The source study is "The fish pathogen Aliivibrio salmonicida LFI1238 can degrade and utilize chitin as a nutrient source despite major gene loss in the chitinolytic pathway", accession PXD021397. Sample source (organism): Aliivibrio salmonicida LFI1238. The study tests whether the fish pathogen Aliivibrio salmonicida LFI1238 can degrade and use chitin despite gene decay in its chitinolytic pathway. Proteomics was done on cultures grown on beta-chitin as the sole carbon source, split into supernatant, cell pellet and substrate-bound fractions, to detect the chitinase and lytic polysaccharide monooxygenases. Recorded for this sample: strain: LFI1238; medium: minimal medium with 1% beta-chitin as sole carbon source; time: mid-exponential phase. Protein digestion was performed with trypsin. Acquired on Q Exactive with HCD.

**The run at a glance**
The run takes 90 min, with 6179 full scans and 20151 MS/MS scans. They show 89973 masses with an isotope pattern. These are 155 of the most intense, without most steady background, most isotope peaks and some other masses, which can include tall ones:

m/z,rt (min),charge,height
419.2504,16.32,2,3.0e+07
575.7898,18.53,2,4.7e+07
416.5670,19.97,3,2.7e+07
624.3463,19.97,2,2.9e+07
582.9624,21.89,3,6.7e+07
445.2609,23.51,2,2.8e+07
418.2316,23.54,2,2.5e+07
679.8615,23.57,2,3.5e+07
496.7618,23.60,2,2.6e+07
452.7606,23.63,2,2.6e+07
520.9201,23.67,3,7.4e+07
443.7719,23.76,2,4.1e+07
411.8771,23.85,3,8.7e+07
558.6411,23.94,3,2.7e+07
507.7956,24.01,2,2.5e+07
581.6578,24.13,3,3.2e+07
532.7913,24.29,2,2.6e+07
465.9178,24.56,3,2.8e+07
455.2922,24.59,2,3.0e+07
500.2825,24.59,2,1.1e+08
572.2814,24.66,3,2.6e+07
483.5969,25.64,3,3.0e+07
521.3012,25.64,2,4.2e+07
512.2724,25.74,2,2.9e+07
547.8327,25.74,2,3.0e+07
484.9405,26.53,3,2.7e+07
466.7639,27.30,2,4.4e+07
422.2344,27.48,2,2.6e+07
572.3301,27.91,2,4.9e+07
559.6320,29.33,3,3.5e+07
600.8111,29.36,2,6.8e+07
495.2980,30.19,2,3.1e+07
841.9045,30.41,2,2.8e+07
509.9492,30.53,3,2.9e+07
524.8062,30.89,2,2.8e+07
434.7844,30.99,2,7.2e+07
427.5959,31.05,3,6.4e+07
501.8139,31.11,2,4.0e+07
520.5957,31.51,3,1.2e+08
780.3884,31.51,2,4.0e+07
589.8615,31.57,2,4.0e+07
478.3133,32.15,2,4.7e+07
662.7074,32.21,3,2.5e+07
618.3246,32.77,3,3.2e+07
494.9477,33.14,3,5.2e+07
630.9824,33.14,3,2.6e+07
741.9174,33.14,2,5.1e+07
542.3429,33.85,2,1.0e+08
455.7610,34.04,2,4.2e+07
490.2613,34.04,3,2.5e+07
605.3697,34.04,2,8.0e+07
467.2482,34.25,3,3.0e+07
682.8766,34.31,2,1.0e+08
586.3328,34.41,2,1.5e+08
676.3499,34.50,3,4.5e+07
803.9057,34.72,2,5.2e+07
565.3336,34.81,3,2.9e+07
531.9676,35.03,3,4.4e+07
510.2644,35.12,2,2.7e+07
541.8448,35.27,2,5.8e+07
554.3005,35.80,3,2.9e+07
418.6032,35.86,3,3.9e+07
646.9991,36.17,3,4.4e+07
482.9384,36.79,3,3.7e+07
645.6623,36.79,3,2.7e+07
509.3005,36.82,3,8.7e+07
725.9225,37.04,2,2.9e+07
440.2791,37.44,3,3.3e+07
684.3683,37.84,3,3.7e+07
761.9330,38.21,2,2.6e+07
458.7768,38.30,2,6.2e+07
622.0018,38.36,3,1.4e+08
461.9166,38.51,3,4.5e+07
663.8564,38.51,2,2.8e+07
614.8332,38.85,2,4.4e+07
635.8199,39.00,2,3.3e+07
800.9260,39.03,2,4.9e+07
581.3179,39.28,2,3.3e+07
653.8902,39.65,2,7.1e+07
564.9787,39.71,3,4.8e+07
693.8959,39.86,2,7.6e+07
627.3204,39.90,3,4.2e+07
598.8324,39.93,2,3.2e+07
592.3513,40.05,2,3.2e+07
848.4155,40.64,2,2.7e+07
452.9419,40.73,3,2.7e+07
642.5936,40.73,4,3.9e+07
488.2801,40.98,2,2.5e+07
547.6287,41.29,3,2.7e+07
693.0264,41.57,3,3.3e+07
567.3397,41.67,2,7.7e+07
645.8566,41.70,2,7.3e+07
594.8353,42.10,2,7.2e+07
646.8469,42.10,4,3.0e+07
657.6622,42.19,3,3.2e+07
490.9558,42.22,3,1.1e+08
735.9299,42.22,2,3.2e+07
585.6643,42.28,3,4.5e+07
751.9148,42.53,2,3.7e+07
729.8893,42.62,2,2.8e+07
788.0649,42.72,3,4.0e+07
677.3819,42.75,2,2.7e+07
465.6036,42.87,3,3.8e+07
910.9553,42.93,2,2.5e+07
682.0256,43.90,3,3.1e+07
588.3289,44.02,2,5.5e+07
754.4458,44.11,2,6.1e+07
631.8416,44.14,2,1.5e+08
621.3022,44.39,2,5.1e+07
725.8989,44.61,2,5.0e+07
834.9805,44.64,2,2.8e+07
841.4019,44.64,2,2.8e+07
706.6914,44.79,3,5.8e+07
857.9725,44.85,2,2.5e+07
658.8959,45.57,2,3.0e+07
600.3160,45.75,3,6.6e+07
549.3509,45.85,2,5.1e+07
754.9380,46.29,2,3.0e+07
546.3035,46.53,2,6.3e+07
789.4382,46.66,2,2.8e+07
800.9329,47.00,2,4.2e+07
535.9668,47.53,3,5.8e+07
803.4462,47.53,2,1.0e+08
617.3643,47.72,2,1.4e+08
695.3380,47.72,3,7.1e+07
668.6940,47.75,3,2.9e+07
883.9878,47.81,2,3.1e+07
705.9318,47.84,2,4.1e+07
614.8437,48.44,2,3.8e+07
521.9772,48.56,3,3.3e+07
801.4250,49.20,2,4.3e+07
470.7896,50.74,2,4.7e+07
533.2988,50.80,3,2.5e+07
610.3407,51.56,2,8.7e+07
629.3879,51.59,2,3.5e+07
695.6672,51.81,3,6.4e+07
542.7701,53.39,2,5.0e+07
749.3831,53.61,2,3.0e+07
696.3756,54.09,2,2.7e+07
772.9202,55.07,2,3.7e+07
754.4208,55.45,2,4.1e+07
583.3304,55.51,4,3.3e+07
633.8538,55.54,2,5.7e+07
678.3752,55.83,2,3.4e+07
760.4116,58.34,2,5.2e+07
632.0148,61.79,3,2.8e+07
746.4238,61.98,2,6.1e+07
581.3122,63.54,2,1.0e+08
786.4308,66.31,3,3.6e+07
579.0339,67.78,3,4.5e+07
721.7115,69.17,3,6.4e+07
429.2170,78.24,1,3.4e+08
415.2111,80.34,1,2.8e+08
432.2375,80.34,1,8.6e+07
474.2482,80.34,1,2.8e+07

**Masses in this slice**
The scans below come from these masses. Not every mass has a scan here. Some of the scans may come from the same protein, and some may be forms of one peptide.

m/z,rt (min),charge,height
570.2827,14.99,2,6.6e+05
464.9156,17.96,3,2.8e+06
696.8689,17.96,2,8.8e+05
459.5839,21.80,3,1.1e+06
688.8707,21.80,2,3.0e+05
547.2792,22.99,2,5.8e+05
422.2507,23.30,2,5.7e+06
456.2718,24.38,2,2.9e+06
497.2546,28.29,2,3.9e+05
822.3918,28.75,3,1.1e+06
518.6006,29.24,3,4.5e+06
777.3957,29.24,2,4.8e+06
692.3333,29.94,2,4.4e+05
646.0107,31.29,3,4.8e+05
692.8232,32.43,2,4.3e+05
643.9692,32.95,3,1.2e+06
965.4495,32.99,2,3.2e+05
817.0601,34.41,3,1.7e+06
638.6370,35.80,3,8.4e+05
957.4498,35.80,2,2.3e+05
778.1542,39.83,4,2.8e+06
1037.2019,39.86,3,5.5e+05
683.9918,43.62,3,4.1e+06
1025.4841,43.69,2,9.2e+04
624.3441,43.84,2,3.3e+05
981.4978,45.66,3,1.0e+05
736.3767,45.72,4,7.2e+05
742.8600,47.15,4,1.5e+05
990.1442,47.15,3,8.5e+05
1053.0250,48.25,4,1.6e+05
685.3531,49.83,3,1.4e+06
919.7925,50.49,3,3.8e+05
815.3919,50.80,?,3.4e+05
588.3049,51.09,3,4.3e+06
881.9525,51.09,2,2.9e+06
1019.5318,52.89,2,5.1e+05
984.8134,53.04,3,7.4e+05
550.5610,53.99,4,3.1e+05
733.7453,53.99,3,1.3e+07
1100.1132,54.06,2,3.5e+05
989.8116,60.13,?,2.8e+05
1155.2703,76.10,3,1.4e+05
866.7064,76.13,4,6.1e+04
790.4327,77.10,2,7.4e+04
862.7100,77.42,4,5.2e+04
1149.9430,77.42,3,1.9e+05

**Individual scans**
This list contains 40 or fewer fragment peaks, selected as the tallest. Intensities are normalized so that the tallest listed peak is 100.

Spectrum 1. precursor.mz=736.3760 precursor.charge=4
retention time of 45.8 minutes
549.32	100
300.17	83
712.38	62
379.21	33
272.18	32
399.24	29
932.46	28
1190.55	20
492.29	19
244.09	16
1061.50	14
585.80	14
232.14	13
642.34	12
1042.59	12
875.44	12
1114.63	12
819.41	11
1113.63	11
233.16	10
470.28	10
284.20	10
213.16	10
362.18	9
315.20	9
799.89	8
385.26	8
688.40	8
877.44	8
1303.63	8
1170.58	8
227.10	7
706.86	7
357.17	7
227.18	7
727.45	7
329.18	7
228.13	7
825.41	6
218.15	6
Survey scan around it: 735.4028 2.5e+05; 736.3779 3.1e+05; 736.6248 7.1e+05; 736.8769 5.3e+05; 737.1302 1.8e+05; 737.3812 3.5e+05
Proposed sequence: LWVAPPTKM(ox)DKDQLIEEGYYGIFGR
Match confidence: 99%
Competing matches: none in contention
Fragment matches: int(LI) = 227.18; y2 = 232.14; int(DQ) = 244.09; a2 = 272.18; b2 = 300.17; y3-NH3 = 362.18; y3 = 379.21; b3 = 399.24; b4 = 470.28; y4 = 492.29; y5 = 549.32; y6 = 712.38; y7 = 875.44; y8 = 932.46; y9 = 1061.50; y10 = 1190.55; y11 = 1303.63

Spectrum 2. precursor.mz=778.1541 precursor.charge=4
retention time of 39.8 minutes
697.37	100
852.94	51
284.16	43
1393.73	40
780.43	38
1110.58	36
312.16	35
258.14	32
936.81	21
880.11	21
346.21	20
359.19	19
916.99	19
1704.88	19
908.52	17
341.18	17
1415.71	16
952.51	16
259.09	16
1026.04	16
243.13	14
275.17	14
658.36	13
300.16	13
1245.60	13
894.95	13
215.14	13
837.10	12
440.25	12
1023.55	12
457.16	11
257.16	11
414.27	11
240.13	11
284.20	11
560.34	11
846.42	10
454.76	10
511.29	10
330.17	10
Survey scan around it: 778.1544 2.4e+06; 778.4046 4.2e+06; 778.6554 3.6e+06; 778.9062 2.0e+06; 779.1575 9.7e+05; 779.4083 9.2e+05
Proposed sequence: TSLGLEETDLFAKPVDPSVSDKGYTLAQK
Match confidence: 99%
Competing matches: none in contention
Fragment matches: int(TL) = 215.14; int(LE) = 243.13; y2-H2O = 257.16; y2-NH3 = 258.14; int(EE) = 259.09; y2 = 275.17; b3-H2O = 284.16; int(LGL) = 284.20; int(GLE) = 300.16; int(PVD) = 312.16; int(TDL) = 330.17; b4-H2O = 341.18; y3 = 346.21; b4 = 359.19; int(KPVD) = 440.25; y8²⁺ = 454.76; y5 = 560.34; y13²⁺ = 697.37; y7 = 780.43; y23³⁺ = 837.10; y16²⁺ = 852.94; y24³⁺ = 880.11; y8 = 908.52; y17²⁺ = 916.99; y26³⁺ = 936.81; y18²⁺ = 952.51; y9 = 1023.55; y19²⁺ = 1026.04; y10 = 1110.58; y13 = 1393.73; y16 = 1704.88

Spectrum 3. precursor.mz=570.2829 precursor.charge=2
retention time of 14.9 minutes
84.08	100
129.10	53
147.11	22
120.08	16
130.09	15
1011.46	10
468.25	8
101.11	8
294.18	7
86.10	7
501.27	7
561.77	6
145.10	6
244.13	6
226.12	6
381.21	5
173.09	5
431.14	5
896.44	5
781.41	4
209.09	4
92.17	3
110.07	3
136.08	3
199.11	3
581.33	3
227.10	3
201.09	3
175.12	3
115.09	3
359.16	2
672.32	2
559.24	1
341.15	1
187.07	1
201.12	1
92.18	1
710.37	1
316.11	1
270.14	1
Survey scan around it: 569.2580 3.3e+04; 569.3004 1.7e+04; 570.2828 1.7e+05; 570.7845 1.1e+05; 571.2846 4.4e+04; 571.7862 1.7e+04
Proposed sequence: KDDAEISSFK
Match confidence: 99%
Competing matches: none in contention
Fragment matches: imm(K-NH3) = 84.08; imm(L/I) = 86.10; a1 = 101.11; imm(F) = 120.08; y1-H2O = 129.10; y1-NH3 = 130.09; y1 = 147.11; b2-H2O = 226.12; b2-NH3 = 227.10; b2 = 244.13; y2 = 294.18; int(DAE) = 316.11; b3-H2O = 341.15; b3 = 359.16; y3 = 381.21; int(DDAE) = 431.14; y4 = 468.25; b5 = 559.24; p-NH3²⁺ = 561.77; y5 = 581.33; b6 = 672.32; y6 = 710.37; y7 = 781.41; y8 = 896.44; y9 = 1011.46

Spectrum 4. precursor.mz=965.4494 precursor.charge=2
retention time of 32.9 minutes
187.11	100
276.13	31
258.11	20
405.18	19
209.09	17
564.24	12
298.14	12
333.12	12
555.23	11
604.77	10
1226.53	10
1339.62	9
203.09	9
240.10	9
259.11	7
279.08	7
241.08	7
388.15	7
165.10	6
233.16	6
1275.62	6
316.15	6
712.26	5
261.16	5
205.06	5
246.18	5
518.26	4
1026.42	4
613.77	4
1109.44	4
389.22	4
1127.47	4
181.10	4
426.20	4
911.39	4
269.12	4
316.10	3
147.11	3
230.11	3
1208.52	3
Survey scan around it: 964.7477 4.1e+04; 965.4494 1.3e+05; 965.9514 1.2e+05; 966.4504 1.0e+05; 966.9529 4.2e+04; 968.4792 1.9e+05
Proposed sequence: M(ox)GQYTDKADTVIFQEPA
Match confidence: 99%
Competing matches: none in contention
Fragment matches: y2 = 187.11; b2 = 205.06; int(QE-CO) = 230.11; int(IF-CO) = 233.16; int(QE-H2O) = 240.10; int(QE) = 258.11; int(IF) = 261.16; b3-CH4SO = 269.12; int(FQ) = 276.13; y3-H2O = 298.14; b3-NH3 = 316.10; y3 = 316.15; b3 = 333.12; int(IFQ) = 389.22; int(FQE) = 405.18; y4-H2O = 426.20; int(IFQE) = 518.26; b10-H2O²⁺ = 555.23; b10²⁺ = 564.24; b11-H2O²⁺ = 604.77; b11²⁺ = 613.77; b6 = 712.26; b8 = 911.39; b9 = 1026.42; b10 = 1127.47; b11-H2O = 1208.52; b11 = 1226.53; b12-CH4SO = 1275.62; b12 = 1339.62

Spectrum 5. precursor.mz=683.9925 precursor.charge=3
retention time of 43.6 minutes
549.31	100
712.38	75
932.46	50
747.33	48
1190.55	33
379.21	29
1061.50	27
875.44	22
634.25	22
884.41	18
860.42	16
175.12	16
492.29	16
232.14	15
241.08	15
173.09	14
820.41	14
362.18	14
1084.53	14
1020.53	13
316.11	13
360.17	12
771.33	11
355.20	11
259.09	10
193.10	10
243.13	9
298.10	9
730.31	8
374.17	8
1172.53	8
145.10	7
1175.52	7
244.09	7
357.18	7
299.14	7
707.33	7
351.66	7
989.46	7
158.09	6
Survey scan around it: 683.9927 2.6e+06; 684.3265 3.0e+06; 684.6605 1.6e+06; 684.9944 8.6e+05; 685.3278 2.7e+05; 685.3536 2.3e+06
Compared with scan 1, this peptide measures about 892.52 Da lighter. Recurring here: that scan's y3, y4, y5, y6, y7, y8, y9 and y10.
Proposed sequence: M(ox)DKDQLIEEGYYGIFGR
Match confidence: 99%
Competing matches: none in contention
Fragment matches: y1-NH3 = 158.09; y1 = 175.12; y2 = 232.14; int(EE-H2O) = 241.08; int(IE) = 243.13; int(DQ) = 244.09; int(EE) = 259.09; int(EEG-H2O) = 298.10; int(EEG) = 316.11; int(DQL) = 357.18; y3-NH3 = 362.18; b6²⁺ = 374.17; y3 = 379.21; y4 = 492.29; y5 = 549.31; b5 = 634.25; y6 = 712.38; b6-NH3 = 730.31; b6 = 747.33; b13-NH3²⁺ = 771.33; b7 = 860.42; y7 = 875.44; y8 = 932.46; b8 = 989.46; y9 = 1061.50; y10-H2O = 1172.53; b10 = 1175.52; y10 = 1190.55

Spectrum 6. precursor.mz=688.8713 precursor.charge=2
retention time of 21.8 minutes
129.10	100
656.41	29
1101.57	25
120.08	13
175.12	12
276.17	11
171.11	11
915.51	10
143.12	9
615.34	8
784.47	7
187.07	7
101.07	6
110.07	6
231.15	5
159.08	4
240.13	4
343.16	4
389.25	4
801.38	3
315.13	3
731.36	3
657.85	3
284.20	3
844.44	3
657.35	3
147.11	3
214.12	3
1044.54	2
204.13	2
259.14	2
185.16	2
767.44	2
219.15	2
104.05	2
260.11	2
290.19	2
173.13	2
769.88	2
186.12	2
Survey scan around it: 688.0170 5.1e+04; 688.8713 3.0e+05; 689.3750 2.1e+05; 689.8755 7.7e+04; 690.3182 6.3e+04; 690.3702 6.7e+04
Proposed sequence: FKGEMQPGITLR
Match confidence: 99%
Competing matches: none in contention
Fragment matches: imm(Q) = 101.07; imm(M) = 104.05; imm(F) = 120.08; y1 = 175.12; b2-NH3 = 259.14; b2 = 276.17; y3 = 389.25; y11²⁺ = 615.34; y6 = 656.41; y7-NH3 = 767.44; y7 = 784.47; y8 = 915.51; y9 = 1044.54; y10 = 1101.57

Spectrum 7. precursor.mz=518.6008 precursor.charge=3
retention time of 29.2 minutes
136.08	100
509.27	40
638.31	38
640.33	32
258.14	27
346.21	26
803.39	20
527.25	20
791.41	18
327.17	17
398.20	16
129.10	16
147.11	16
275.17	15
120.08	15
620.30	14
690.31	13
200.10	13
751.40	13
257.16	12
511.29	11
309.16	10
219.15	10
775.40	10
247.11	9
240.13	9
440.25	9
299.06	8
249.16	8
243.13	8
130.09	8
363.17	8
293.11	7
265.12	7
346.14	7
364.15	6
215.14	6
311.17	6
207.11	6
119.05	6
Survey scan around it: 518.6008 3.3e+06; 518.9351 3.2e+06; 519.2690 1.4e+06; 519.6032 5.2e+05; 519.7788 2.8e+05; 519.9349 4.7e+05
Proposed sequence: IPTQAEYLEYAQK
Match confidence: 99%
Competing matches: none in contention
Fragment matches: y1-H2O = 129.10; y1-NH3 = 130.09; imm(Y) = 136.08; y1 = 147.11; int(QA) = 200.10; int(LE-CO) = 215.14; int(LE) = 243.13; y2-H2O = 257.16; y2-NH3 = 258.14; int(EY-CO) = 265.12; y2 = 275.17; int(EY) = 293.11; int(PTQ-H2O) = 309.16; int(PTQ) = 327.17; int(AEY-H2O) = 346.14; y3 = 346.21; int(YAQ) = 363.17; int(AEY) = 364.15; int(PTQA) = 398.20; b4 = 440.25; y4 = 509.27; b5 = 511.29; int(PTQAE) = 527.25; y5-H2O = 620.30; y5 = 638.31; b6 = 640.33; int(PTQAEY) = 690.31; y6 = 751.40; a7 = 775.40; b7 = 803.39

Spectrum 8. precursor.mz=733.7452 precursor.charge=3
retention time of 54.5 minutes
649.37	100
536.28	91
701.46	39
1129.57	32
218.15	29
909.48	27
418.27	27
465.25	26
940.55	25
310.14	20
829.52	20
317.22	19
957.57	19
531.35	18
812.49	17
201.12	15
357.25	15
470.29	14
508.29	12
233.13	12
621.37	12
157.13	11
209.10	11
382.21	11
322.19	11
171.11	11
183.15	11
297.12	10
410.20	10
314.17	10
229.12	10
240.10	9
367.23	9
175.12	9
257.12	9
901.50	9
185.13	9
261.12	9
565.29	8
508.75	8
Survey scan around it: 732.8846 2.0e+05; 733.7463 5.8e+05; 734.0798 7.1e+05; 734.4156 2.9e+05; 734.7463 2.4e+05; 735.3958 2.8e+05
Proposed sequence: DLVHAIPYYGIQQGLLTVAK
Match confidence: 99%
Competing matches: none in contention
Fragment matches: int(AI-CO) = 157.13; int(GI) = 171.11; int(AI) = 185.13; a2 = 201.12; int(HA) = 209.10; y2 = 218.15; b2 = 229.12; b4²⁺ = 233.13; int(QQ) = 257.12; int(PY) = 261.12; y3 = 317.22; int(HAI) = 322.19; y4 = 418.27; b4 = 465.25; y9-H2O²⁺ = 470.29; a5 = 508.29; y5 = 531.35; b5 = 536.28; b10²⁺ = 565.29; a6 = 621.37; b6 = 649.37; y7 = 701.46; y8-NH3 = 812.49; y8 = 829.52; b8 = 909.48; y9-NH3 = 940.55; y9 = 957.57; b10 = 1129.57

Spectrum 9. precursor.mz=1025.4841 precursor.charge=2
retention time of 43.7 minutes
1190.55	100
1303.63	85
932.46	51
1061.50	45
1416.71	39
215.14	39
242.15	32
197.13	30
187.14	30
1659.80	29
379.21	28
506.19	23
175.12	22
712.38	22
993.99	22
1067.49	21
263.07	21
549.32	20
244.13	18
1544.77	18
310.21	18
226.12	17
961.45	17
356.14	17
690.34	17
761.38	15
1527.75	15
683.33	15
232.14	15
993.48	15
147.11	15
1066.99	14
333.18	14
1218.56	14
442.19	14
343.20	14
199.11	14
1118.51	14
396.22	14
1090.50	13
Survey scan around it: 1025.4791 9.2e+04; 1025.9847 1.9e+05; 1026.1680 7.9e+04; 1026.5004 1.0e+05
Same neutral mass as scan 5, in a different charge state and at about the same time. Shared peaks include that scan's y1, y2, y3, y5, y6, y8, y9 and y10.
Proposed sequence: M(ox)DKDQLIEEGYYGIFGR
Match confidence: 99%
Competing matches: none in contention
Fragment matches: y1 = 175.12; y2 = 232.14; int(QL) = 242.15; int(DK) = 244.13; b2 = 263.07; y3 = 379.21; b4-CH4SO = 442.19; b4 = 506.19; y5 = 549.32; b6-CH4SO = 683.33; y6 = 712.38; y8 = 932.46; p-CH4SO²⁺ = 993.48; p-CH4SO²⁺ isotope = 993.99; y9 = 1061.50; b9 = 1118.51; y10 = 1190.55; y11 = 1303.63; y12 = 1416.71; y13-NH3 = 1527.75; y13 = 1544.77; y14 = 1659.80
Looks chimeric with: ITIQASGGLTPEEIEAM(ox)VQEAEANKDADK, charge 3, m/z 1025.50; its peaks: y1 = 147.11; b2 = 215.14; y3 = 333.18; y6 = 690.34; y7 = 761.38; y9 = 961.45; y10 = 1090.50; y11 = 1218.56

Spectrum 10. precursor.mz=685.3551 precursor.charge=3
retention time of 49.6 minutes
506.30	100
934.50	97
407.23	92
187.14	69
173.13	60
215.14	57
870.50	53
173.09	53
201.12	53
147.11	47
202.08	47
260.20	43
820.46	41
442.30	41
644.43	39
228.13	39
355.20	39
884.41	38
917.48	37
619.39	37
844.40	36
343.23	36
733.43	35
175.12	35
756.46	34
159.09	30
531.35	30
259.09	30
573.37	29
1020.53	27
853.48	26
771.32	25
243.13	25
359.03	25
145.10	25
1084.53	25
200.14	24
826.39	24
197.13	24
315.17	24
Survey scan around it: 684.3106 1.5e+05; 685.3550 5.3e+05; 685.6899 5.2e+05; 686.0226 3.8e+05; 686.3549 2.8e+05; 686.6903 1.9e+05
Proposed sequence: LSQGSIEEYLNSNIVM(ox)LK
Match confidence: 99%
Competing matches: none in contention
Fragment matches: y1 = 147.11; a2 = 173.13; int(LN-CO) = 200.14; b2 = 201.12; int(NS) = 202.08; int(IE-CO) = 215.14; int(LN) = 228.13; int(IE) = 243.13; int(EE) = 259.09; y2 = 260.20; int(LNS) = 315.17; y3-CH4SO = 343.23; y3 = 407.23; y4-CH4SO = 442.30; y4 = 506.30; y5 = 619.39; y6 = 733.43; y7-CH4SO = 756.46; y7 = 820.46; b8-H2O = 826.39; b8 = 844.40; y8-CH4SO = 870.50; y8-NH3 = 917.48; y8 = 934.50

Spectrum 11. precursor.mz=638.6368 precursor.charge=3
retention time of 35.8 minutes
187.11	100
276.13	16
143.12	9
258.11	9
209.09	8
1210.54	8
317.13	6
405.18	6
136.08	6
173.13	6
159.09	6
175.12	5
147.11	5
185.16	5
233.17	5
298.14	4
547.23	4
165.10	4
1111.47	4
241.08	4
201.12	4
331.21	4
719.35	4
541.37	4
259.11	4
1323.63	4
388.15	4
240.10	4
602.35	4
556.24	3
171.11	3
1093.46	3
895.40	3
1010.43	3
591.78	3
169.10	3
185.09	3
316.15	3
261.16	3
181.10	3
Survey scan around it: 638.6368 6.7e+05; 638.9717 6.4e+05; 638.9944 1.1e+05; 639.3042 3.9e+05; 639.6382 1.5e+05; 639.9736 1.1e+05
Relative to scan 4, this peptide measures about 16.00 Da lighter. The peaks in common include that scan's y2 and y3. Moved by the same mass, divided by the ion's charge: that scan's b3 to 317.13, b8 to 895.40, b9 to 1010.43, b10 to 1111.47, b10²⁺ to 556.24.
Proposed sequence: MGQYTDKADTVIFQEPA
Match confidence: 99%
Competing matches: none in contention
Fragment matches: imm(Y) = 136.08; y2-H2O = 169.10; int(TV-CO) = 173.13; y2 = 187.11; int(TV) = 201.12; int(IF-CO) = 233.17; int(QE-H2O) = 240.10; int(QE) = 258.11; int(IF) = 261.16; int(FQ) = 276.13; y3-H2O = 298.14; y3 = 316.15; b3 = 317.13; int(FQE) = 405.18; b10-H2O²⁺ = 547.23; b10²⁺ = 556.24; b8 = 895.40; b9 = 1010.43; b10-H2O = 1093.46; b10 = 1111.47; b11 = 1210.54; b12 = 1323.63

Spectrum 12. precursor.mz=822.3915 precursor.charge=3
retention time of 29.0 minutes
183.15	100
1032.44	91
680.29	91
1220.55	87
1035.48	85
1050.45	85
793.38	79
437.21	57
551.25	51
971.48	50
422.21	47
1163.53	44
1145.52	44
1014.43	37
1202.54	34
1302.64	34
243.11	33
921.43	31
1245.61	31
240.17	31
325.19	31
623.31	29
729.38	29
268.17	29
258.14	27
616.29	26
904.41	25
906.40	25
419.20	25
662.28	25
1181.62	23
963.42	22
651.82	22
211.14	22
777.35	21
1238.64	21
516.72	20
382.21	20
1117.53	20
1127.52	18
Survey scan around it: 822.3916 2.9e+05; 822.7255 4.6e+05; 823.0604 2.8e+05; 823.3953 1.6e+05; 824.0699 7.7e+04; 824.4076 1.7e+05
Proposed sequence: EGIHPDQEGSIGPINQIEEM(ox)QK
Match confidence: 99%
Competing matches: none in contention
Fragment matches: int(PI-CO) = 183.15; int(PI) = 211.14; int(NQ) = 243.11; y2-NH3 = 258.14; int(IGP) = 268.17; int(PIN) = 325.19; int(GPIN) = 382.21; b4-H2O = 419.20; y3 = 422.21; b4 = 437.21; b10-H2O²⁺ = 516.72; y4 = 551.25; y5-CH4SO = 616.29; y10²⁺ = 623.31; y11²⁺ = 651.82; y5-H2O = 662.28; y5 = 680.29; y6-CH4SO = 729.38; b7 = 777.35; y6 = 793.38; y7-NH3 = 904.41; b8 = 906.40; y7 = 921.43; b9 = 963.42; y8-CH4SO = 971.48; b10-H2O = 1032.44; y8 = 1035.48; b10 = 1050.45; b11-H2O = 1145.52; b11 = 1163.53; y10-CH4SO = 1181.62; b12-H2O = 1202.54; b12 = 1220.55; y11-CH4SO = 1238.64; y10 = 1245.61; y11 = 1302.64

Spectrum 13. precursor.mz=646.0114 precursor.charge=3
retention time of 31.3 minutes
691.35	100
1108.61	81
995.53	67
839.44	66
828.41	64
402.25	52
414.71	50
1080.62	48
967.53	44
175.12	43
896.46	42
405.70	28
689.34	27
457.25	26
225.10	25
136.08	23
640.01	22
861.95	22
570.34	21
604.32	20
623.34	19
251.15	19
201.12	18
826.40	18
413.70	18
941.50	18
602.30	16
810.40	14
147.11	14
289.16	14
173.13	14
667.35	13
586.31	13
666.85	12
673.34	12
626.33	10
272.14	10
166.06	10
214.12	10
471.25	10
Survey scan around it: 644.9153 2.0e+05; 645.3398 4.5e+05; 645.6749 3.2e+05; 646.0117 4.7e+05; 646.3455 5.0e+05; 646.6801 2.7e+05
Proposed sequence: GGVSLRPGDGVIHSW(ox)LNR
Match confidence: 90%
Competing matches: none in contention
Fragment matches: int(SL-CO) = 173.13; y1 = 175.12; int(SL) = 201.12; b3 = 214.12; int(HS) = 225.10; int(IH) = 251.15; y2-NH3 = 272.14; y2 = 289.16; y3 = 402.25; y6-H2O²⁺ = 405.70; y6²⁺ = 414.71; y7²⁺ = 471.25; b6 = 570.34; y4-H2O = 586.31; y4 = 604.32; b13²⁺ = 623.34; p-H2O³⁺ = 640.01; b14²⁺ = 666.85; b14²⁺ isotope = 667.35; y5-H2O = 673.34; y5 = 691.35; y6-H2O = 810.40; y6 = 828.41; b9 = 839.44; y15²⁺ = 861.95; b10 = 896.46; y7 = 941.50; a11 = 967.53; b11 = 995.53; a12 = 1080.62; b12 = 1108.61

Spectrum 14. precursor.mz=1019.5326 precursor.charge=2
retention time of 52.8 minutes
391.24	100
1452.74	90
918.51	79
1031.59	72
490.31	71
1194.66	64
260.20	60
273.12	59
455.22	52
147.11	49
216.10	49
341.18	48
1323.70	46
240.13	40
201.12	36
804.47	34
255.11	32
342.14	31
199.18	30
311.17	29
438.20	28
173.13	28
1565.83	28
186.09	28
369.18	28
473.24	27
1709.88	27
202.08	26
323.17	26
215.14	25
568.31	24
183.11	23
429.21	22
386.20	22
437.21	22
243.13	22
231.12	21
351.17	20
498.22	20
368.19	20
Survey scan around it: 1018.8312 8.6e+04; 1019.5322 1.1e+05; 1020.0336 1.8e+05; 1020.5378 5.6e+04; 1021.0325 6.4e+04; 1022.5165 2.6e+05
Against scan 10, the neutral mass is about 15.99 Da lighter. The peaks in common include scan 10's b2, y1 and y2. Shifted by that mass: that scan's y3 to 391.24, y4 to 490.31, y7 to 804.47, y8 to 918.51.
Proposed sequence: LSQGSIEEYLNSNIVMLK
Match confidence: 99%
Competing matches: none in contention
Fragment matches: y1 = 147.11; a2 = 173.13; b2-H2O = 183.11; int(QG) = 186.09; b2 = 201.12; int(NS) = 202.08; int(IE-CO) = 215.14; int(SQ) = 216.10; int(VM) = 231.12; int(IE) = 243.13; int(SQG-H2O) = 255.11; y2 = 260.20; int(SQG) = 273.12; b3-H2O = 311.17; b4-H2O = 368.19; b4-NH3 = 369.18; b4 = 386.20; y3 = 391.24; int(LNSN) = 429.21; b5-H2O = 455.22; b5 = 473.24; y4 = 490.31; b6-H2O = 568.31; y7 = 804.47; y8 = 918.51; y9 = 1031.59; y10 = 1194.66; y11 = 1323.70; y12 = 1452.74; y13 = 1565.83; y15 = 1709.88

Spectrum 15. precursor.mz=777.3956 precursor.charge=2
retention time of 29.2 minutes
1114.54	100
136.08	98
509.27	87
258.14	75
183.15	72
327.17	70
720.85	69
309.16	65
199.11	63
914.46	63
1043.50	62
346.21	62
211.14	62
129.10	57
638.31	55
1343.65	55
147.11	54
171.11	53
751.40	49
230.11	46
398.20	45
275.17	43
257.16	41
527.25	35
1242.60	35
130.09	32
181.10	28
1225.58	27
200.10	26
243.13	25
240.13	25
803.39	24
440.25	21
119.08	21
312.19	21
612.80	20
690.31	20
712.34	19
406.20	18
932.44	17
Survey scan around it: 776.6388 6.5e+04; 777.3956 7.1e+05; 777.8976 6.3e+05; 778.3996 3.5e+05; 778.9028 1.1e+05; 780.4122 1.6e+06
Same neutral mass as scan 7, at another charge and at about the same time. The peaks in common include that scan's b4, b7, y1, y2, y3, y4, y5 and y6.
Proposed sequence: IPTQAEYLEYAQK
Match confidence: 99%
Competing matches: none in contention
Fragment matches: y1-H2O = 129.10; y1-NH3 = 130.09; imm(Y) = 136.08; y1 = 147.11; int(PT-CO) = 171.11; int(PT-H2O) = 181.10; a2 = 183.15; int(PT) = 199.11; int(QA) = 200.10; b2 = 211.14; int(TQ) = 230.11; int(LE) = 243.13; y2-H2O = 257.16; y2-NH3 = 258.14; y2 = 275.17; int(PTQ-H2O) = 309.16; b3 = 312.19; int(PTQ) = 327.17; y3 = 346.21; int(PTQA) = 398.20; int(EYL) = 406.20; b4 = 440.25; y4 = 509.27; int(PTQAE) = 527.25; y10-H2O²⁺ = 612.80; y5 = 638.31; int(PTQAEY) = 690.31; y12-NH3²⁺ = 712.34; y12²⁺ = 720.85; y6 = 751.40; b7 = 803.39; y7 = 914.46; y8 = 1043.50; y9 = 1114.54; y10-NH3 = 1225.58; y10 = 1242.60; y11 = 1343.65

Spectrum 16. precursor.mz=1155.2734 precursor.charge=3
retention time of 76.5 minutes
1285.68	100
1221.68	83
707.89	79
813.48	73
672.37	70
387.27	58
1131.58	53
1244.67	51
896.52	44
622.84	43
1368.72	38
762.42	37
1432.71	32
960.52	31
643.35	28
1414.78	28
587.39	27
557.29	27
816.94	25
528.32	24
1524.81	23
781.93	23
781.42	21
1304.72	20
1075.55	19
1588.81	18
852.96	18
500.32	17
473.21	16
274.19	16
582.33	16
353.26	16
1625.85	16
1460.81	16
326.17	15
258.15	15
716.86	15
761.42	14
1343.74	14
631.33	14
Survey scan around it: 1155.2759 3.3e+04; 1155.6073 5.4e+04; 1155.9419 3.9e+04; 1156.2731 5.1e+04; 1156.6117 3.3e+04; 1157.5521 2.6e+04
Proposed sequence: FPLGISFPAGSGLVAFAAATGVM(ox)PLDM(ox)PESILVR
Match confidence: 85%
Competing matches: none in contention
Fragment matches: int(GIS) = 258.15; y2 = 274.19; int(PLD) = 326.17; y3 = 387.27; int(M(ox)PLD) = 473.21; a5 = 500.32; b5 = 528.32; y5 = 587.39; y11²⁺ = 643.35; y12²⁺ = 716.86; b7 = 762.42; y7 = 813.48; y8-CH4SO = 896.52; y8 = 960.52; y9 = 1075.55; b12 = 1131.58; y11-CH4SO = 1221.68; b13 = 1244.67; y11 = 1285.68; b14 = 1343.74; y12-CH4SO = 1368.72; b15 = 1414.78; y12 = 1432.71; y14-CH4SO = 1524.81; y14 = 1588.81; y15-CH4SO = 1625.85

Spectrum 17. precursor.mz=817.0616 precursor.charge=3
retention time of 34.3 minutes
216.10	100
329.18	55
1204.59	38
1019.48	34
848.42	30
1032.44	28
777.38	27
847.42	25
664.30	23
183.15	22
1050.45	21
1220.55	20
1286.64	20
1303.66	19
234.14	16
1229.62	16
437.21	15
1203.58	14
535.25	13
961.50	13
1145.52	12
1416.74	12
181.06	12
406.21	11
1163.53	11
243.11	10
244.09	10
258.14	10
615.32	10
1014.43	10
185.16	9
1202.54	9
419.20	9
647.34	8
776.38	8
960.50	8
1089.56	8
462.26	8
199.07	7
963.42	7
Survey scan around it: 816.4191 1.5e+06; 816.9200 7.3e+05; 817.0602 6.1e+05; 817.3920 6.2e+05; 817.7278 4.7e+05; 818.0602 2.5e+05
Compared with scan 12, this peptide measures about 15.99 Da lighter. The peaks in common include that scan's b4, b9, b10, b11 and b12. Moved by the same mass: scan 12's y3 to 406.21, y4 to 535.25, y5 to 664.30, y6 to 777.38, y8 to 1019.48.
Proposed sequence: EGIHPDQEGSIGPINQIEEMQK
Match confidence: 90%
Competing matches: none in contention
Fragment matches: int(NQ) = 243.11; int(DQ) = 244.09; y2-NH3 = 258.14; y3 = 406.21; b4-H2O = 419.20; b4 = 437.21; y4 = 535.25; y10²⁺ = 615.32; y5 = 664.30; y6 = 777.38; b9 = 963.42; y8 = 1019.48; b10-H2O = 1032.44; b10 = 1050.45; b11-H2O = 1145.52; b11 = 1163.53; b12-H2O = 1202.54; b12 = 1220.55; y10 = 1229.62; y11 = 1286.64
Looks chimeric with: SQLVDQIAENADISK, charge 2, m/z 815.92; its peaks: b2 = 216.10; y2 = 234.14; b3 = 329.18; y4 = 462.26; y6 = 647.34; y7 = 776.38; y8 = 847.42; y9 = 960.50; y11 = 1203.58

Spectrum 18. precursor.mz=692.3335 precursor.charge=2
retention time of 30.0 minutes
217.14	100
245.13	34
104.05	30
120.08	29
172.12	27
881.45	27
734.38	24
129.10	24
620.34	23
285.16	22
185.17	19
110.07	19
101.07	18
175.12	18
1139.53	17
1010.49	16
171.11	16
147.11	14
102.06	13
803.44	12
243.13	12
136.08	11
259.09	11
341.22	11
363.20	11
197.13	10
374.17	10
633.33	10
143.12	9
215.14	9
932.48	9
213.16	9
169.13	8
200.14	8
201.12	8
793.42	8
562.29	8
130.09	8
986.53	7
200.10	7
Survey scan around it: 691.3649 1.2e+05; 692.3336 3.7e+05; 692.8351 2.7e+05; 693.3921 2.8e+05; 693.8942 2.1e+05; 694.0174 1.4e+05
Proposed sequence: MLEEFNGSLSTR
Match confidence: 99%
Competing matches: none in contention
Fragment matches: imm(E) = 102.06; imm(M) = 104.05; imm(F) = 120.08; y1 = 175.12; int(SL) = 201.12; int(LE-CO) = 215.14; a2 = 217.14; int(LE) = 243.13; b2 = 245.13; int(EE) = 259.09; y3 = 363.20; b3 = 374.17; y6 = 620.34; y7 = 734.38; y8 = 881.45; y9 = 1010.49; y10 = 1139.53

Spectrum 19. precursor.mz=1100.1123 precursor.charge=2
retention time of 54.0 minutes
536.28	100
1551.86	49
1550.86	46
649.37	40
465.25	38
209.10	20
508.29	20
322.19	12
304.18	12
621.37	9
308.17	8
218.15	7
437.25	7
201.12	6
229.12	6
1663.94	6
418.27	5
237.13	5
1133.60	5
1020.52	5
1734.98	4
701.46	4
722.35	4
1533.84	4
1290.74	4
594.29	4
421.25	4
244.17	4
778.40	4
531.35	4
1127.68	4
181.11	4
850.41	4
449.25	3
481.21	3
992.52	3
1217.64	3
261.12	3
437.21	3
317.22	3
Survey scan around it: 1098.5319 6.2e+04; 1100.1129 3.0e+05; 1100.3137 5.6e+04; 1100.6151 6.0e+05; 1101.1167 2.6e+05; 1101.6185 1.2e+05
The same neutral mass as scan 8, at another charge. The peaks in common include that scan's b4, b5, b6, y2, y3, y4, y5 and y7.
Proposed sequence: DLVHAIPYYGIQQGLLTVAK
Match confidence: 99%
Competing matches: none in contention
Fragment matches: int(HA-CO) = 181.11; a2 = 201.12; int(HA) = 209.10; y2 = 218.15; b2 = 229.12; int(VH) = 237.13; int(PY) = 261.12; int(VHA) = 308.17; y3 = 317.22; int(HAI) = 322.19; y4 = 418.27; int(LVHA) = 421.25; a4 = 437.25; b4 = 465.25; int(PYYG) = 481.21; a5 = 508.29; y5 = 531.35; b5 = 536.28; int(PYYGI) = 594.29; a6 = 621.37; b6 = 649.37; y7 = 701.46; int(PYYGIQ) = 722.35; b14²⁺ = 778.40; y11 = 1127.68; y12 = 1290.74; y14-NH3 = 1533.84; y14 = 1550.86; y14 isotope = 1551.86; y15 = 1663.94; y16 = 1734.98

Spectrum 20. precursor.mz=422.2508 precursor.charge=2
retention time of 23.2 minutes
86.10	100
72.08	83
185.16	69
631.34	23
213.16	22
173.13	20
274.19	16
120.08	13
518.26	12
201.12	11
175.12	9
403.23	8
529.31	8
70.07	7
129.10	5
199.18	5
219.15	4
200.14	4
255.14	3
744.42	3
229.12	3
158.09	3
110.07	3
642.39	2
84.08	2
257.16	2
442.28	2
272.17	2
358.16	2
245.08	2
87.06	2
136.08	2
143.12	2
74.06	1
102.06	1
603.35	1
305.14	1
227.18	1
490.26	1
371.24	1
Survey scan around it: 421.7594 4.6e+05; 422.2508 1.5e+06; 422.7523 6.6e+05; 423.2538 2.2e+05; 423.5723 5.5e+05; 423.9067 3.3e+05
Proposed sequence: VLLDEVR
Match confidence: 99%
Competing matches: none in contention
Fragment matches: imm(V) = 72.08; imm(L/I) = 86.10; imm(E) = 102.06; y1-NH3 = 158.09; y1 = 175.12; a2 = 185.16; int(LL-CO) = 199.18; int(LD-CO) = 201.12; b2 = 213.16; int(LL) = 227.18; int(LD) = 229.12; int(DE) = 245.08; y2-NH3 = 257.16; y2 = 274.19; int(LDE) = 358.16; y3 = 403.23; y4 = 518.26; y5 = 631.34; y6 = 744.42

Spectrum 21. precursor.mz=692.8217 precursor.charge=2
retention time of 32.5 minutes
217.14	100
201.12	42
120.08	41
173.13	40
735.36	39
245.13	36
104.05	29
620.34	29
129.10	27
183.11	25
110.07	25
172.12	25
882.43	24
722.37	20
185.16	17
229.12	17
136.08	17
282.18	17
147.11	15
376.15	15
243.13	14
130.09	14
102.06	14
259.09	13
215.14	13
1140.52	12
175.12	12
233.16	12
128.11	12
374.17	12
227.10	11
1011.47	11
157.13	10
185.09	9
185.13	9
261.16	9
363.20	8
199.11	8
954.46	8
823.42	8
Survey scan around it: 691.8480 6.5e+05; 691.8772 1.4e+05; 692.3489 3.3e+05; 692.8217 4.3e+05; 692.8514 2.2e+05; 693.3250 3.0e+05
Relative to scan 18, the neutral mass is about 0.98 Da heavier. Shared peaks include that scan's b2, b3, y1, y3 and y6. Shifted by that mass: that scan's y7 to 735.36, y8 to 882.43, y9 to 1011.47, y10 to 1140.52.
Proposed sequence: MLEEFN(deam)GSLSTR
Match confidence: 99%
Competing matches: none in contention
Fragment matches: imm(E) = 102.06; imm(M) = 104.05; imm(F) = 120.08; int(SL-CO) = 173.13; y1 = 175.12; int(SL-H2O) = 183.11; int(SL) = 201.12; int(LE-CO) = 215.14; a2 = 217.14; int(LE) = 243.13; b2 = 245.13; int(EE) = 259.09; y3 = 363.20; b3 = 374.17; y6 = 620.34; y7 = 735.36; y8 = 882.43; y9 = 1011.47; y10 = 1140.52

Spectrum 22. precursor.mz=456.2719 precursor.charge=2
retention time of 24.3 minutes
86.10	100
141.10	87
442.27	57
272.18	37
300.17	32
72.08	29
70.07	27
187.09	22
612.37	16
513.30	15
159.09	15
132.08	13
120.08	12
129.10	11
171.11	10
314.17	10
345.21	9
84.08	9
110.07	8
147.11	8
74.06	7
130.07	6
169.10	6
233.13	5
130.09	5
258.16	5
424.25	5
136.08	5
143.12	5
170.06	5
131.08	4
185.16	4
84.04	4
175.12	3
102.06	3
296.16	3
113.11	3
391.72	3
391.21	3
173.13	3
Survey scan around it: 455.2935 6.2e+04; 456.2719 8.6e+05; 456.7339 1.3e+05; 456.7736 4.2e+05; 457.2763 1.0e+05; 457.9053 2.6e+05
Proposed sequence: LWVAPPTK
Match confidence: 99%
Competing matches: none in contention
Fragment matches: imm(P) = 70.07; imm(V) = 72.08; imm(T) = 74.06; imm(K-NH3) = 84.08; imm(L/I) = 86.10; y1-H2O = 129.10; y1-NH3 = 130.09; int(AP-CO) = 141.10; int(VA-CO) = 143.12; y1 = 147.11; imm(W) = 159.09; int(AP) = 169.10; int(VA) = 171.11; a2 = 272.18; int(PPT) = 296.16; b2 = 300.17; y3 = 345.21; y7-NH3²⁺ = 391.21; y7-NH3²⁺ isotope = 391.72; y4-H2O = 424.25; y4 = 442.27; y5 = 513.30; y6 = 612.37

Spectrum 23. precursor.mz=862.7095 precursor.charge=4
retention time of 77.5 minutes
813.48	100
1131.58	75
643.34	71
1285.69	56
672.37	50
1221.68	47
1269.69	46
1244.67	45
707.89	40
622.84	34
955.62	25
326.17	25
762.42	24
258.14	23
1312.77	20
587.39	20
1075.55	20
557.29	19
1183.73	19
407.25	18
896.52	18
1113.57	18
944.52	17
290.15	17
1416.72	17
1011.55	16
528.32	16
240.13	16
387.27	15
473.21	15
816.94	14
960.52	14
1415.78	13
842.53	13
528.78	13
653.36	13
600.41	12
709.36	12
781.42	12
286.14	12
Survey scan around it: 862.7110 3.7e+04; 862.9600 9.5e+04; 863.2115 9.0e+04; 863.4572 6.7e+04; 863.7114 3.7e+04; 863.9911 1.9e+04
Against scan 16, this peptide measures about 15.99 Da lighter. Recurring here: scan 16's b13, y3, y5, y7, y8, y9, y11 and y11²⁺. Shifted by that mass: that scan's y12 to 1416.72.
Proposed sequence: FPLGISFPAGSGLVAFAAATGVMPLDM(ox)PESILVR
Match confidence: 90%
Competing matches: none in contention
Fragment matches: int(GIS-H2O) = 240.13; int(GIS) = 258.14; int(AFA) = 290.15; int(PLD) = 326.17; y3 = 387.27; y7²⁺ = 407.25; int(PLDM(ox)) = 473.21; b5 = 528.32; y5 = 587.39; y11²⁺ = 643.34; b7 = 762.42; y7 = 813.48; y8-CH4SO = 896.52; y8 = 960.52; y9-CH4SO = 1011.55; y9 = 1075.55; b12-H2O = 1113.57; b12 = 1131.58; y11-CH4SO = 1221.68; b13 = 1244.67; y11 = 1285.69; y12 = 1416.72

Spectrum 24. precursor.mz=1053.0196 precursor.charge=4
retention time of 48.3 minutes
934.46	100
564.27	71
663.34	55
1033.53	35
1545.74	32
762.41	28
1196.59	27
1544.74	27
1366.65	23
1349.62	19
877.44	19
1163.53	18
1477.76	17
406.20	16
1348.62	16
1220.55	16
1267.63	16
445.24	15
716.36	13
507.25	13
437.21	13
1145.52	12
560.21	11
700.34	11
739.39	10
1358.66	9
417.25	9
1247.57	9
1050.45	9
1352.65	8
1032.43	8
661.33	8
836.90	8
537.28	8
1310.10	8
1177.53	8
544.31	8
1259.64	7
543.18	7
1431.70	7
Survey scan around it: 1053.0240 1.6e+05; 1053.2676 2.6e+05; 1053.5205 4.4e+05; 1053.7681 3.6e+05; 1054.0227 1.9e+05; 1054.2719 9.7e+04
Compared with scan 12, this peptide measures about 1743.90 Da heavier. Shared peaks include scan 12's b4, b10, b11 and b12.
Proposed sequence: EGIHPDQEGSIGPINQIEEM(ox)QKDGIPLAYVGDVVGTGSSR
Match confidence: 90%
Competing matches: none in contention
Fragment matches: y4 = 406.20; b4 = 437.21; int(PLAY) = 445.24; y5 = 507.25; int(PLAYV) = 544.31; y6 = 564.27; y7 = 663.34; y15²⁺ = 739.39; y8 = 762.41; b16²⁺ = 836.90; y9 = 877.44; y10 = 934.46; b10-H2O = 1032.43; y11 = 1033.53; b10 = 1050.45; b11-H2O = 1145.52; b11 = 1163.53; y12 = 1196.59; b12 = 1220.55; y13 = 1267.63; b24²⁺ = 1310.10; b25²⁺ = 1366.65; y15 = 1477.76; b15 = 1544.74; b15 isotope = 1545.74
Looks chimeric with: WSNGDPVTADDFVYSFQR, charge 2, m/z 1052.47; its peaks: y4 = 537.28; b5 = 560.21; y5 = 700.34; y10 = 1247.57; y11 = 1348.62

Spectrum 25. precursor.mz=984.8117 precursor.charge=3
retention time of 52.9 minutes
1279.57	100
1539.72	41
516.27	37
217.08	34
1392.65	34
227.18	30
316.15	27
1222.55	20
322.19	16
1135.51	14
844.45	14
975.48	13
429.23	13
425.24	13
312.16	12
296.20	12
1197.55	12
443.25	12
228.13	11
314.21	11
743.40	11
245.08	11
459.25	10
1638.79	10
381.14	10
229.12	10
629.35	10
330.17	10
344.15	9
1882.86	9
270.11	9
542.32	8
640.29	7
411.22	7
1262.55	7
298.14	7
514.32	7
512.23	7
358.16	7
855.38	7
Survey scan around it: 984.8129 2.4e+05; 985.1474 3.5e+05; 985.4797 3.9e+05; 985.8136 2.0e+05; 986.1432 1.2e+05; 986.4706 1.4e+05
Proposed sequence: LLSEVQGTEIDEVFIGSC(cam)MTNIGHFR
Match confidence: 99%
Competing matches: none in contention
Fragment matches: int(SE) = 217.08; b2 = 227.18; int(VQ) = 228.13; int(EV) = 229.12; int(DE) = 245.08; b3-H2O = 296.20; int(SEV-H2O) = 298.14; int(LSE-H2O) = 312.16; b3 = 314.21; int(SEV) = 316.15; y2 = 322.19; int(LSE) = 330.17; int(DEV) = 344.15; int(EID) = 358.16; b4-H2O = 425.24; int(LSEV) = 429.23; b4 = 443.25; y3 = 459.25; a5 = 514.32; y4 = 516.27; b5 = 542.32; y5 = 629.35; y11²⁺ = 640.29; y6 = 743.40; y7 = 844.45; y8 = 975.48; y9 = 1135.51; y21-NH3²⁺ = 1197.55; y10 = 1222.55; y11-NH3 = 1262.55; y11 = 1279.57; y12 = 1392.65; y13 = 1539.72; y14 = 1638.79; y16 = 1882.86

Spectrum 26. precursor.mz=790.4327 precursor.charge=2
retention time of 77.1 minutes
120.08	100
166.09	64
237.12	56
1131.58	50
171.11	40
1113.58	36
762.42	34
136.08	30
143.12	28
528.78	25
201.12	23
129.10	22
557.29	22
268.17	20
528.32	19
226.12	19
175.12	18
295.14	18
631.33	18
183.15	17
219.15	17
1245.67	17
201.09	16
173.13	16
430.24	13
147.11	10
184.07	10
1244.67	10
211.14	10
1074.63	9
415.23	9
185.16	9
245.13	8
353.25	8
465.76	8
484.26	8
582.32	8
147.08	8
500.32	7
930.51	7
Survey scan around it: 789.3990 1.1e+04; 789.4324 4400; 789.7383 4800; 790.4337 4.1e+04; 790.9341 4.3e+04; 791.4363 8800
Against scan 23, the neutral mass is about 1867.96 Da lighter. Recurring here: that scan's b5, b7, b12 and b13.
Proposed sequence: FPLGISFPAGSGLVAF
Match confidence: 99%
Competing matches: none in contention
Fragment matches: imm(F) = 120.08; int(LG-CO) = 143.12; y1 = 166.09; int(LG) = 171.11; int(IS-CO) = 173.13; int(PL-CO) = 183.15; int(IS) = 201.12; int(PL) = 211.14; int(PAG) = 226.12; y2 = 237.12; b2 = 245.13; int(PLG) = 268.17; b4 = 415.23; a5 = 500.32; b5 = 528.32; b7 = 762.42; b9 = 930.51; b12-H2O = 1113.58; b12 = 1131.58; b13 = 1244.67

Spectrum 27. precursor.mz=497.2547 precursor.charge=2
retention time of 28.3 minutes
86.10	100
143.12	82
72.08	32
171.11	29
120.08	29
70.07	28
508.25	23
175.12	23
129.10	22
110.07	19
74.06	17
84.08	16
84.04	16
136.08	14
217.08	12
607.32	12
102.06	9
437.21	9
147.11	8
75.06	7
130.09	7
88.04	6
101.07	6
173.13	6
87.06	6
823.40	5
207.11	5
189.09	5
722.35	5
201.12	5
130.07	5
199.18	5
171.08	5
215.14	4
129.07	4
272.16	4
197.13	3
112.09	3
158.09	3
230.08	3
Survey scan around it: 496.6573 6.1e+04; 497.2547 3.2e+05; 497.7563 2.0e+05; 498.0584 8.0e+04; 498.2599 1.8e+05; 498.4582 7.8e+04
Proposed sequence: TNLLDFDR
Match confidence: 75%
Competing matches: TLNLDFDR 10%
Fragment matches, assuming the first: a1 = 74.06; imm(L/I) = 86.10; imm(N) = 87.06; imm(D) = 88.04; imm(R-NH3) = 112.09; imm(F) = 120.08; y1-NH3 = 158.09; y1 = 175.12; y3 = 437.21

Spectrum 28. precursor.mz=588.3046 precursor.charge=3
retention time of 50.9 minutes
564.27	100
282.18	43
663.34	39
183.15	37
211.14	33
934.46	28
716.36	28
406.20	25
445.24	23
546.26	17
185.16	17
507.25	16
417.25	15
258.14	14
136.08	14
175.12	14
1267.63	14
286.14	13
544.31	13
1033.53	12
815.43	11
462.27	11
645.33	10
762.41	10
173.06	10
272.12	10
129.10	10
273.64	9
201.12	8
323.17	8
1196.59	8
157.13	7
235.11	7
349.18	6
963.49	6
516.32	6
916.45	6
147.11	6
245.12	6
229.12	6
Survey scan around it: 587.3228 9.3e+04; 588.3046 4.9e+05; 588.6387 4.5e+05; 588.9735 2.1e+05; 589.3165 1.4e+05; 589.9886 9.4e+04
Compared with scan 24, this peptide measures about 2446.16 Da lighter. Recurring here: scan 24's y5, y6, y7, y8, y10, y11, y12 and y13.
Proposed sequence: DGIPLAYVGDVVGTGSSR
Match confidence: 99%
Competing matches: none in contention
Fragment matches: imm(Y) = 136.08; b2 = 173.06; y1 = 175.12; int(IP-CO) = 183.15; int(IP) = 211.14; int(AY) = 235.11; y2-NH3 = 245.12; a3 = 258.14; int(VGD) = 272.12; y6-H2O²⁺ = 273.64; int(PLA) = 282.18; b3 = 286.14; y7-H2O²⁺ = 323.17; y3 = 349.18; y4 = 406.20; int(PLAY) = 445.24; y5 = 507.25; int(PLAYV) = 544.31; y6-H2O = 546.26; y6 = 564.27; y7-H2O = 645.33; y7 = 663.34; y8 = 762.41; y17-H2O²⁺ = 815.43; y10-H2O = 916.45; y10 = 934.46; y11 = 1033.53; y12 = 1196.59; y13 = 1267.63

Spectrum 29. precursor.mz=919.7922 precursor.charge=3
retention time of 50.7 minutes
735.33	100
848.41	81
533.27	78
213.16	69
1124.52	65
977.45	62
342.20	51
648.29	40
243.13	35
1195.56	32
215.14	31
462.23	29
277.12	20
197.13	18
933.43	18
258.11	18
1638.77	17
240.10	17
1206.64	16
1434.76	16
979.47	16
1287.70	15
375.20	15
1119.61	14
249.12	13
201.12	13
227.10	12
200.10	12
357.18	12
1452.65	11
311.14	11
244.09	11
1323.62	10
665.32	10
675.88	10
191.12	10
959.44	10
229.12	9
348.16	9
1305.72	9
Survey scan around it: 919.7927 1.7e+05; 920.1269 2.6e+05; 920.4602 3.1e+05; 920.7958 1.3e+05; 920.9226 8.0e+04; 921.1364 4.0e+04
Proposed sequence: VLEIEGVEHLSVEQAFELSDASAER
Match confidence: 99%
Competing matches: none in contention
Fragment matches: int(QA) = 200.10; int(LS) = 201.12; b2 = 213.16; int(LE-CO) = 215.14; int(VE) = 229.12; int(EQ-H2O) = 240.10; int(LE) = 243.13; int(FE-CO) = 249.12; int(EQ) = 258.11; int(FE) = 277.12; b3 = 342.20; int(AFE) = 348.16; int(VEQ) = 357.18; y3 = 375.20; y4 = 462.23; y5 = 533.27; y6 = 648.29; y7 = 735.33; y8 = 848.41; y9-H2O = 959.44; y9 = 977.45; b10 = 1119.61; y10 = 1124.52; y11 = 1195.56; b11 = 1206.64; b12-H2O = 1287.70; y12 = 1323.62; b13 = 1434.76; y13 = 1452.65; y15 = 1638.77

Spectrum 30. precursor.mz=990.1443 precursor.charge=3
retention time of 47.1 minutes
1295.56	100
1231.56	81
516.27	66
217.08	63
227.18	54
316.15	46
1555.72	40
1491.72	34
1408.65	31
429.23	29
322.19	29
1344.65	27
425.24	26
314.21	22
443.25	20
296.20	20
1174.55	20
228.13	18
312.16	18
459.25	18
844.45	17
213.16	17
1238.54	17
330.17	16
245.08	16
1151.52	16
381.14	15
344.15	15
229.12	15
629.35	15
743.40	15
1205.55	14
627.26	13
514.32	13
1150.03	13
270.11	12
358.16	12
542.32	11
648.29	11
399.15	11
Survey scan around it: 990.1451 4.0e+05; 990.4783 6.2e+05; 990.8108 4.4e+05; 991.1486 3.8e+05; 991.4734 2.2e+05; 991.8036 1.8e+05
Compared with scan 25, the neutral mass is about 16.00 Da heavier. Recurring here: scan 25's b4, b5, y2, y3, y4, y5, y6 and y7. Moved by the same mass, divided by the ion's charge: that scan's y9 to 1151.52, y10 to 1238.54, y11 to 1295.56, y11²⁺ to 648.29, y12 to 1408.65.
Proposed sequence: LLSEVQGTEIDEVFIGSC(cam)M(ox)TNIGHFR
Match confidence: 99%
Competing matches: none in contention
Fragment matches: int(SE) = 217.08; b2 = 227.18; int(VQ) = 228.13; int(EV) = 229.12; int(DE) = 245.08; b3-H2O = 296.20; int(LSE-H2O) = 312.16; b3 = 314.21; int(SEV) = 316.15; y2 = 322.19; int(LSE) = 330.17; int(DEV) = 344.15; int(EID) = 358.16; b4-H2O = 425.24; int(LSEV) = 429.23; b4 = 443.25; y3 = 459.25; a5 = 514.32; y4 = 516.27; b5 = 542.32; y5 = 629.35; y11²⁺ = 648.29; y6 = 743.40; y7 = 844.45; y20²⁺ = 1150.03; y9 = 1151.52; y10-CH4SO = 1174.55; y21-NH3²⁺ = 1205.55; y11-CH4SO = 1231.56; y10 = 1238.54; y11 = 1295.56; y12-CH4SO = 1344.65; y12 = 1408.65; y13-CH4SO = 1491.72; y13 = 1555.72

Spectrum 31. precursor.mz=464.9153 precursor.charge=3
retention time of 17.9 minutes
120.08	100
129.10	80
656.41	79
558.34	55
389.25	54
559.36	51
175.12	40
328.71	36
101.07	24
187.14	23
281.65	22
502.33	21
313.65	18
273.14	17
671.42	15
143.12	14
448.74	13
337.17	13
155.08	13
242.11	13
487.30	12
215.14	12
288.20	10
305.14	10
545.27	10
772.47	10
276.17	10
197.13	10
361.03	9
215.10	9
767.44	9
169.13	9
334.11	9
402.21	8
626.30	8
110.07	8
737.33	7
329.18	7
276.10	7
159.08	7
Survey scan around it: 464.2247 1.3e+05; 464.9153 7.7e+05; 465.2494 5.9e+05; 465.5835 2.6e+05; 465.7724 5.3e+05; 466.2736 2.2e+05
Compared with scan 6, the neutral mass is about 16.00 Da heavier. Shared peaks include that scan's b2, y1, y3 and y6.
Proposed sequence: FKGEM(ox)QPGITLR
Match confidence: 99%
Competing matches: none in contention
Fragment matches: imm(Q) = 101.07; imm(F) = 120.08; int(PG) = 155.08; y1 = 175.12; int(IT-CO) = 187.14; int(IT-H2O) = 197.13; int(IT) = 215.14; int(M(ox)Q) = 276.10; b2 = 276.17; y2 = 288.20; b5²⁺ = 305.14; y6²⁺ = 328.71; int(GEM(ox)) = 334.11; y3 = 389.25; y4 = 502.33; b5-CH4SO = 545.27; y5 = 559.36; y6 = 656.41; b6 = 737.33; y7-NH3 = 767.44
Looks chimeric with: ASTIANVVR, charge 2, m/z 465.77; its peaks: b2 = 159.08; y4 = 487.30; y5 = 558.34; y6 = 671.42; y7 = 772.47

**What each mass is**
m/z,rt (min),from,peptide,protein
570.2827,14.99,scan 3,KDDAEISSFK,acnB
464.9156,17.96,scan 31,FKGEM(ox)QPGITLR,acnB
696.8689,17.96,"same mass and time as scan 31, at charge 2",FKGEM(ox)QPGITLR,acnB
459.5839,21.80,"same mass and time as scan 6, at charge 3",FKGEMQPGITLR,acnB
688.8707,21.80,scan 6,FKGEMQPGITLR,acnB
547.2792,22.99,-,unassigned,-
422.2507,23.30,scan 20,VLLDEVR,acnB
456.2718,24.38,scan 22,LWVAPPTK,acnB
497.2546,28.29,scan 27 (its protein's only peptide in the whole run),TNLLDFDR (uncertain),"rlmN, if the peptide is right (rests on one peptide)"
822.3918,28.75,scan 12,EGIHPDQEGSIGPINQIEEM(ox)QK,acnB
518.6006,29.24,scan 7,IPTQAEYLEYAQK,acnB
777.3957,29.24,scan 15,IPTQAEYLEYAQK,acnB
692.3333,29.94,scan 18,MLEEFNGSLSTR,acnB
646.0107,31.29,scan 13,GGVSLRPGDGVIHSW(ox)LNR,acnB
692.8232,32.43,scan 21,MLEEFN(deam)GSLSTR,acnB
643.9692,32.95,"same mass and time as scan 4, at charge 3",M(ox)GQYTDKADTVIFQEPA,acnB
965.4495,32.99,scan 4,M(ox)GQYTDKADTVIFQEPA,acnB
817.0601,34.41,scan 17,EGIHPDQEGSIGPINQIEEMQK,acnB
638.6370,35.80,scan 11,MGQYTDKADTVIFQEPA,acnB
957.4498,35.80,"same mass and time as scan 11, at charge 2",MGQYTDKADTVIFQEPA,acnB
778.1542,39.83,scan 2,TSLGLEETDLFAKPVDPSVSDKGYTLAQK,acnB
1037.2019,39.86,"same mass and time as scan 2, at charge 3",TSLGLEETDLFAKPVDPSVSDKGYTLAQK,acnB
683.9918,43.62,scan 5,M(ox)DKDQLIEEGYYGIFGR,acnB
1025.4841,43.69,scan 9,M(ox)DKDQLIEEGYYGIFGR,acnB
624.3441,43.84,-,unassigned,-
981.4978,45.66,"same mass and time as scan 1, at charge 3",LWVAPPTKM(ox)DKDQLIEEGYYGIFGR,acnB
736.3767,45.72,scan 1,LWVAPPTKM(ox)DKDQLIEEGYYGIFGR,acnB
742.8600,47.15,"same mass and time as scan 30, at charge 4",LLSEVQGTEIDEVFIGSC(cam)M(ox)TNIGHFR,acnB
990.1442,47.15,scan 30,LLSEVQGTEIDEVFIGSC(cam)M(ox)TNIGHFR,acnB
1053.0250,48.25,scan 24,EGIHPDQEGSIGPINQIEEM(ox)QKDGIPLAYVGDVVGTGSSR,acnB
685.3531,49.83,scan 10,LSQGSIEEYLNSNIVM(ox)LK,acnB
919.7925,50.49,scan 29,VLEIEGVEHLSVEQAFELSDASAER,acnB
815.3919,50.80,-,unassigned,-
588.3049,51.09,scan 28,DGIPLAYVGDVVGTGSSR,acnB
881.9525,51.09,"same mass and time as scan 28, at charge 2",DGIPLAYVGDVVGTGSSR,acnB
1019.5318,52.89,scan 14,LSQGSIEEYLNSNIVMLK,acnB
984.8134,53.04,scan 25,LLSEVQGTEIDEVFIGSC(cam)MTNIGHFR,acnB
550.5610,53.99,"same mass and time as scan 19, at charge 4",DLVHAIPYYGIQQGLLTVAK,acnB
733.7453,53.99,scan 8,DLVHAIPYYGIQQGLLTVAK,acnB
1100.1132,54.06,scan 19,DLVHAIPYYGIQQGLLTVAK,acnB
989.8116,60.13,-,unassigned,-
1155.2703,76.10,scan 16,FPLGISFPAGSGLVAFAAATGVM(ox)PLDM(ox)PESILVR,acnB
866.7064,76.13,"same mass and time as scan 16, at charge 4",FPLGISFPAGSGLVAFAAATGVM(ox)PLDM(ox)PESILVR,acnB
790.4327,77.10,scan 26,FPLGISFPAGSGLVAF,acnB
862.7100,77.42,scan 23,FPLGISFPAGSGLVAFAAATGVMPLDM(ox)PESILVR,acnB
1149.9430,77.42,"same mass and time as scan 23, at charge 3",FPLGISFPAGSGLVAFAAATGVMPLDM(ox)PESILVR,acnB

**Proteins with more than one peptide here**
- Scans 1, 2, 3, 4, 5, 6, 7, 8, 9, 10, 11, 12, 13, 14, 15, 16, 17, 18, 19, 20, 21, 22, 23, 24, 25, 26, 28, 29, 30 and 31: 20 peptides of Aconitate hydratase B (acnB, B6EL27). These scans cover residues 207-246, 318-327, 331-337, 356-384, 465-482, 499-564, 575-599, 608-625, 690-715, 720-756, 817-829 and 846-862 of its 862 residues.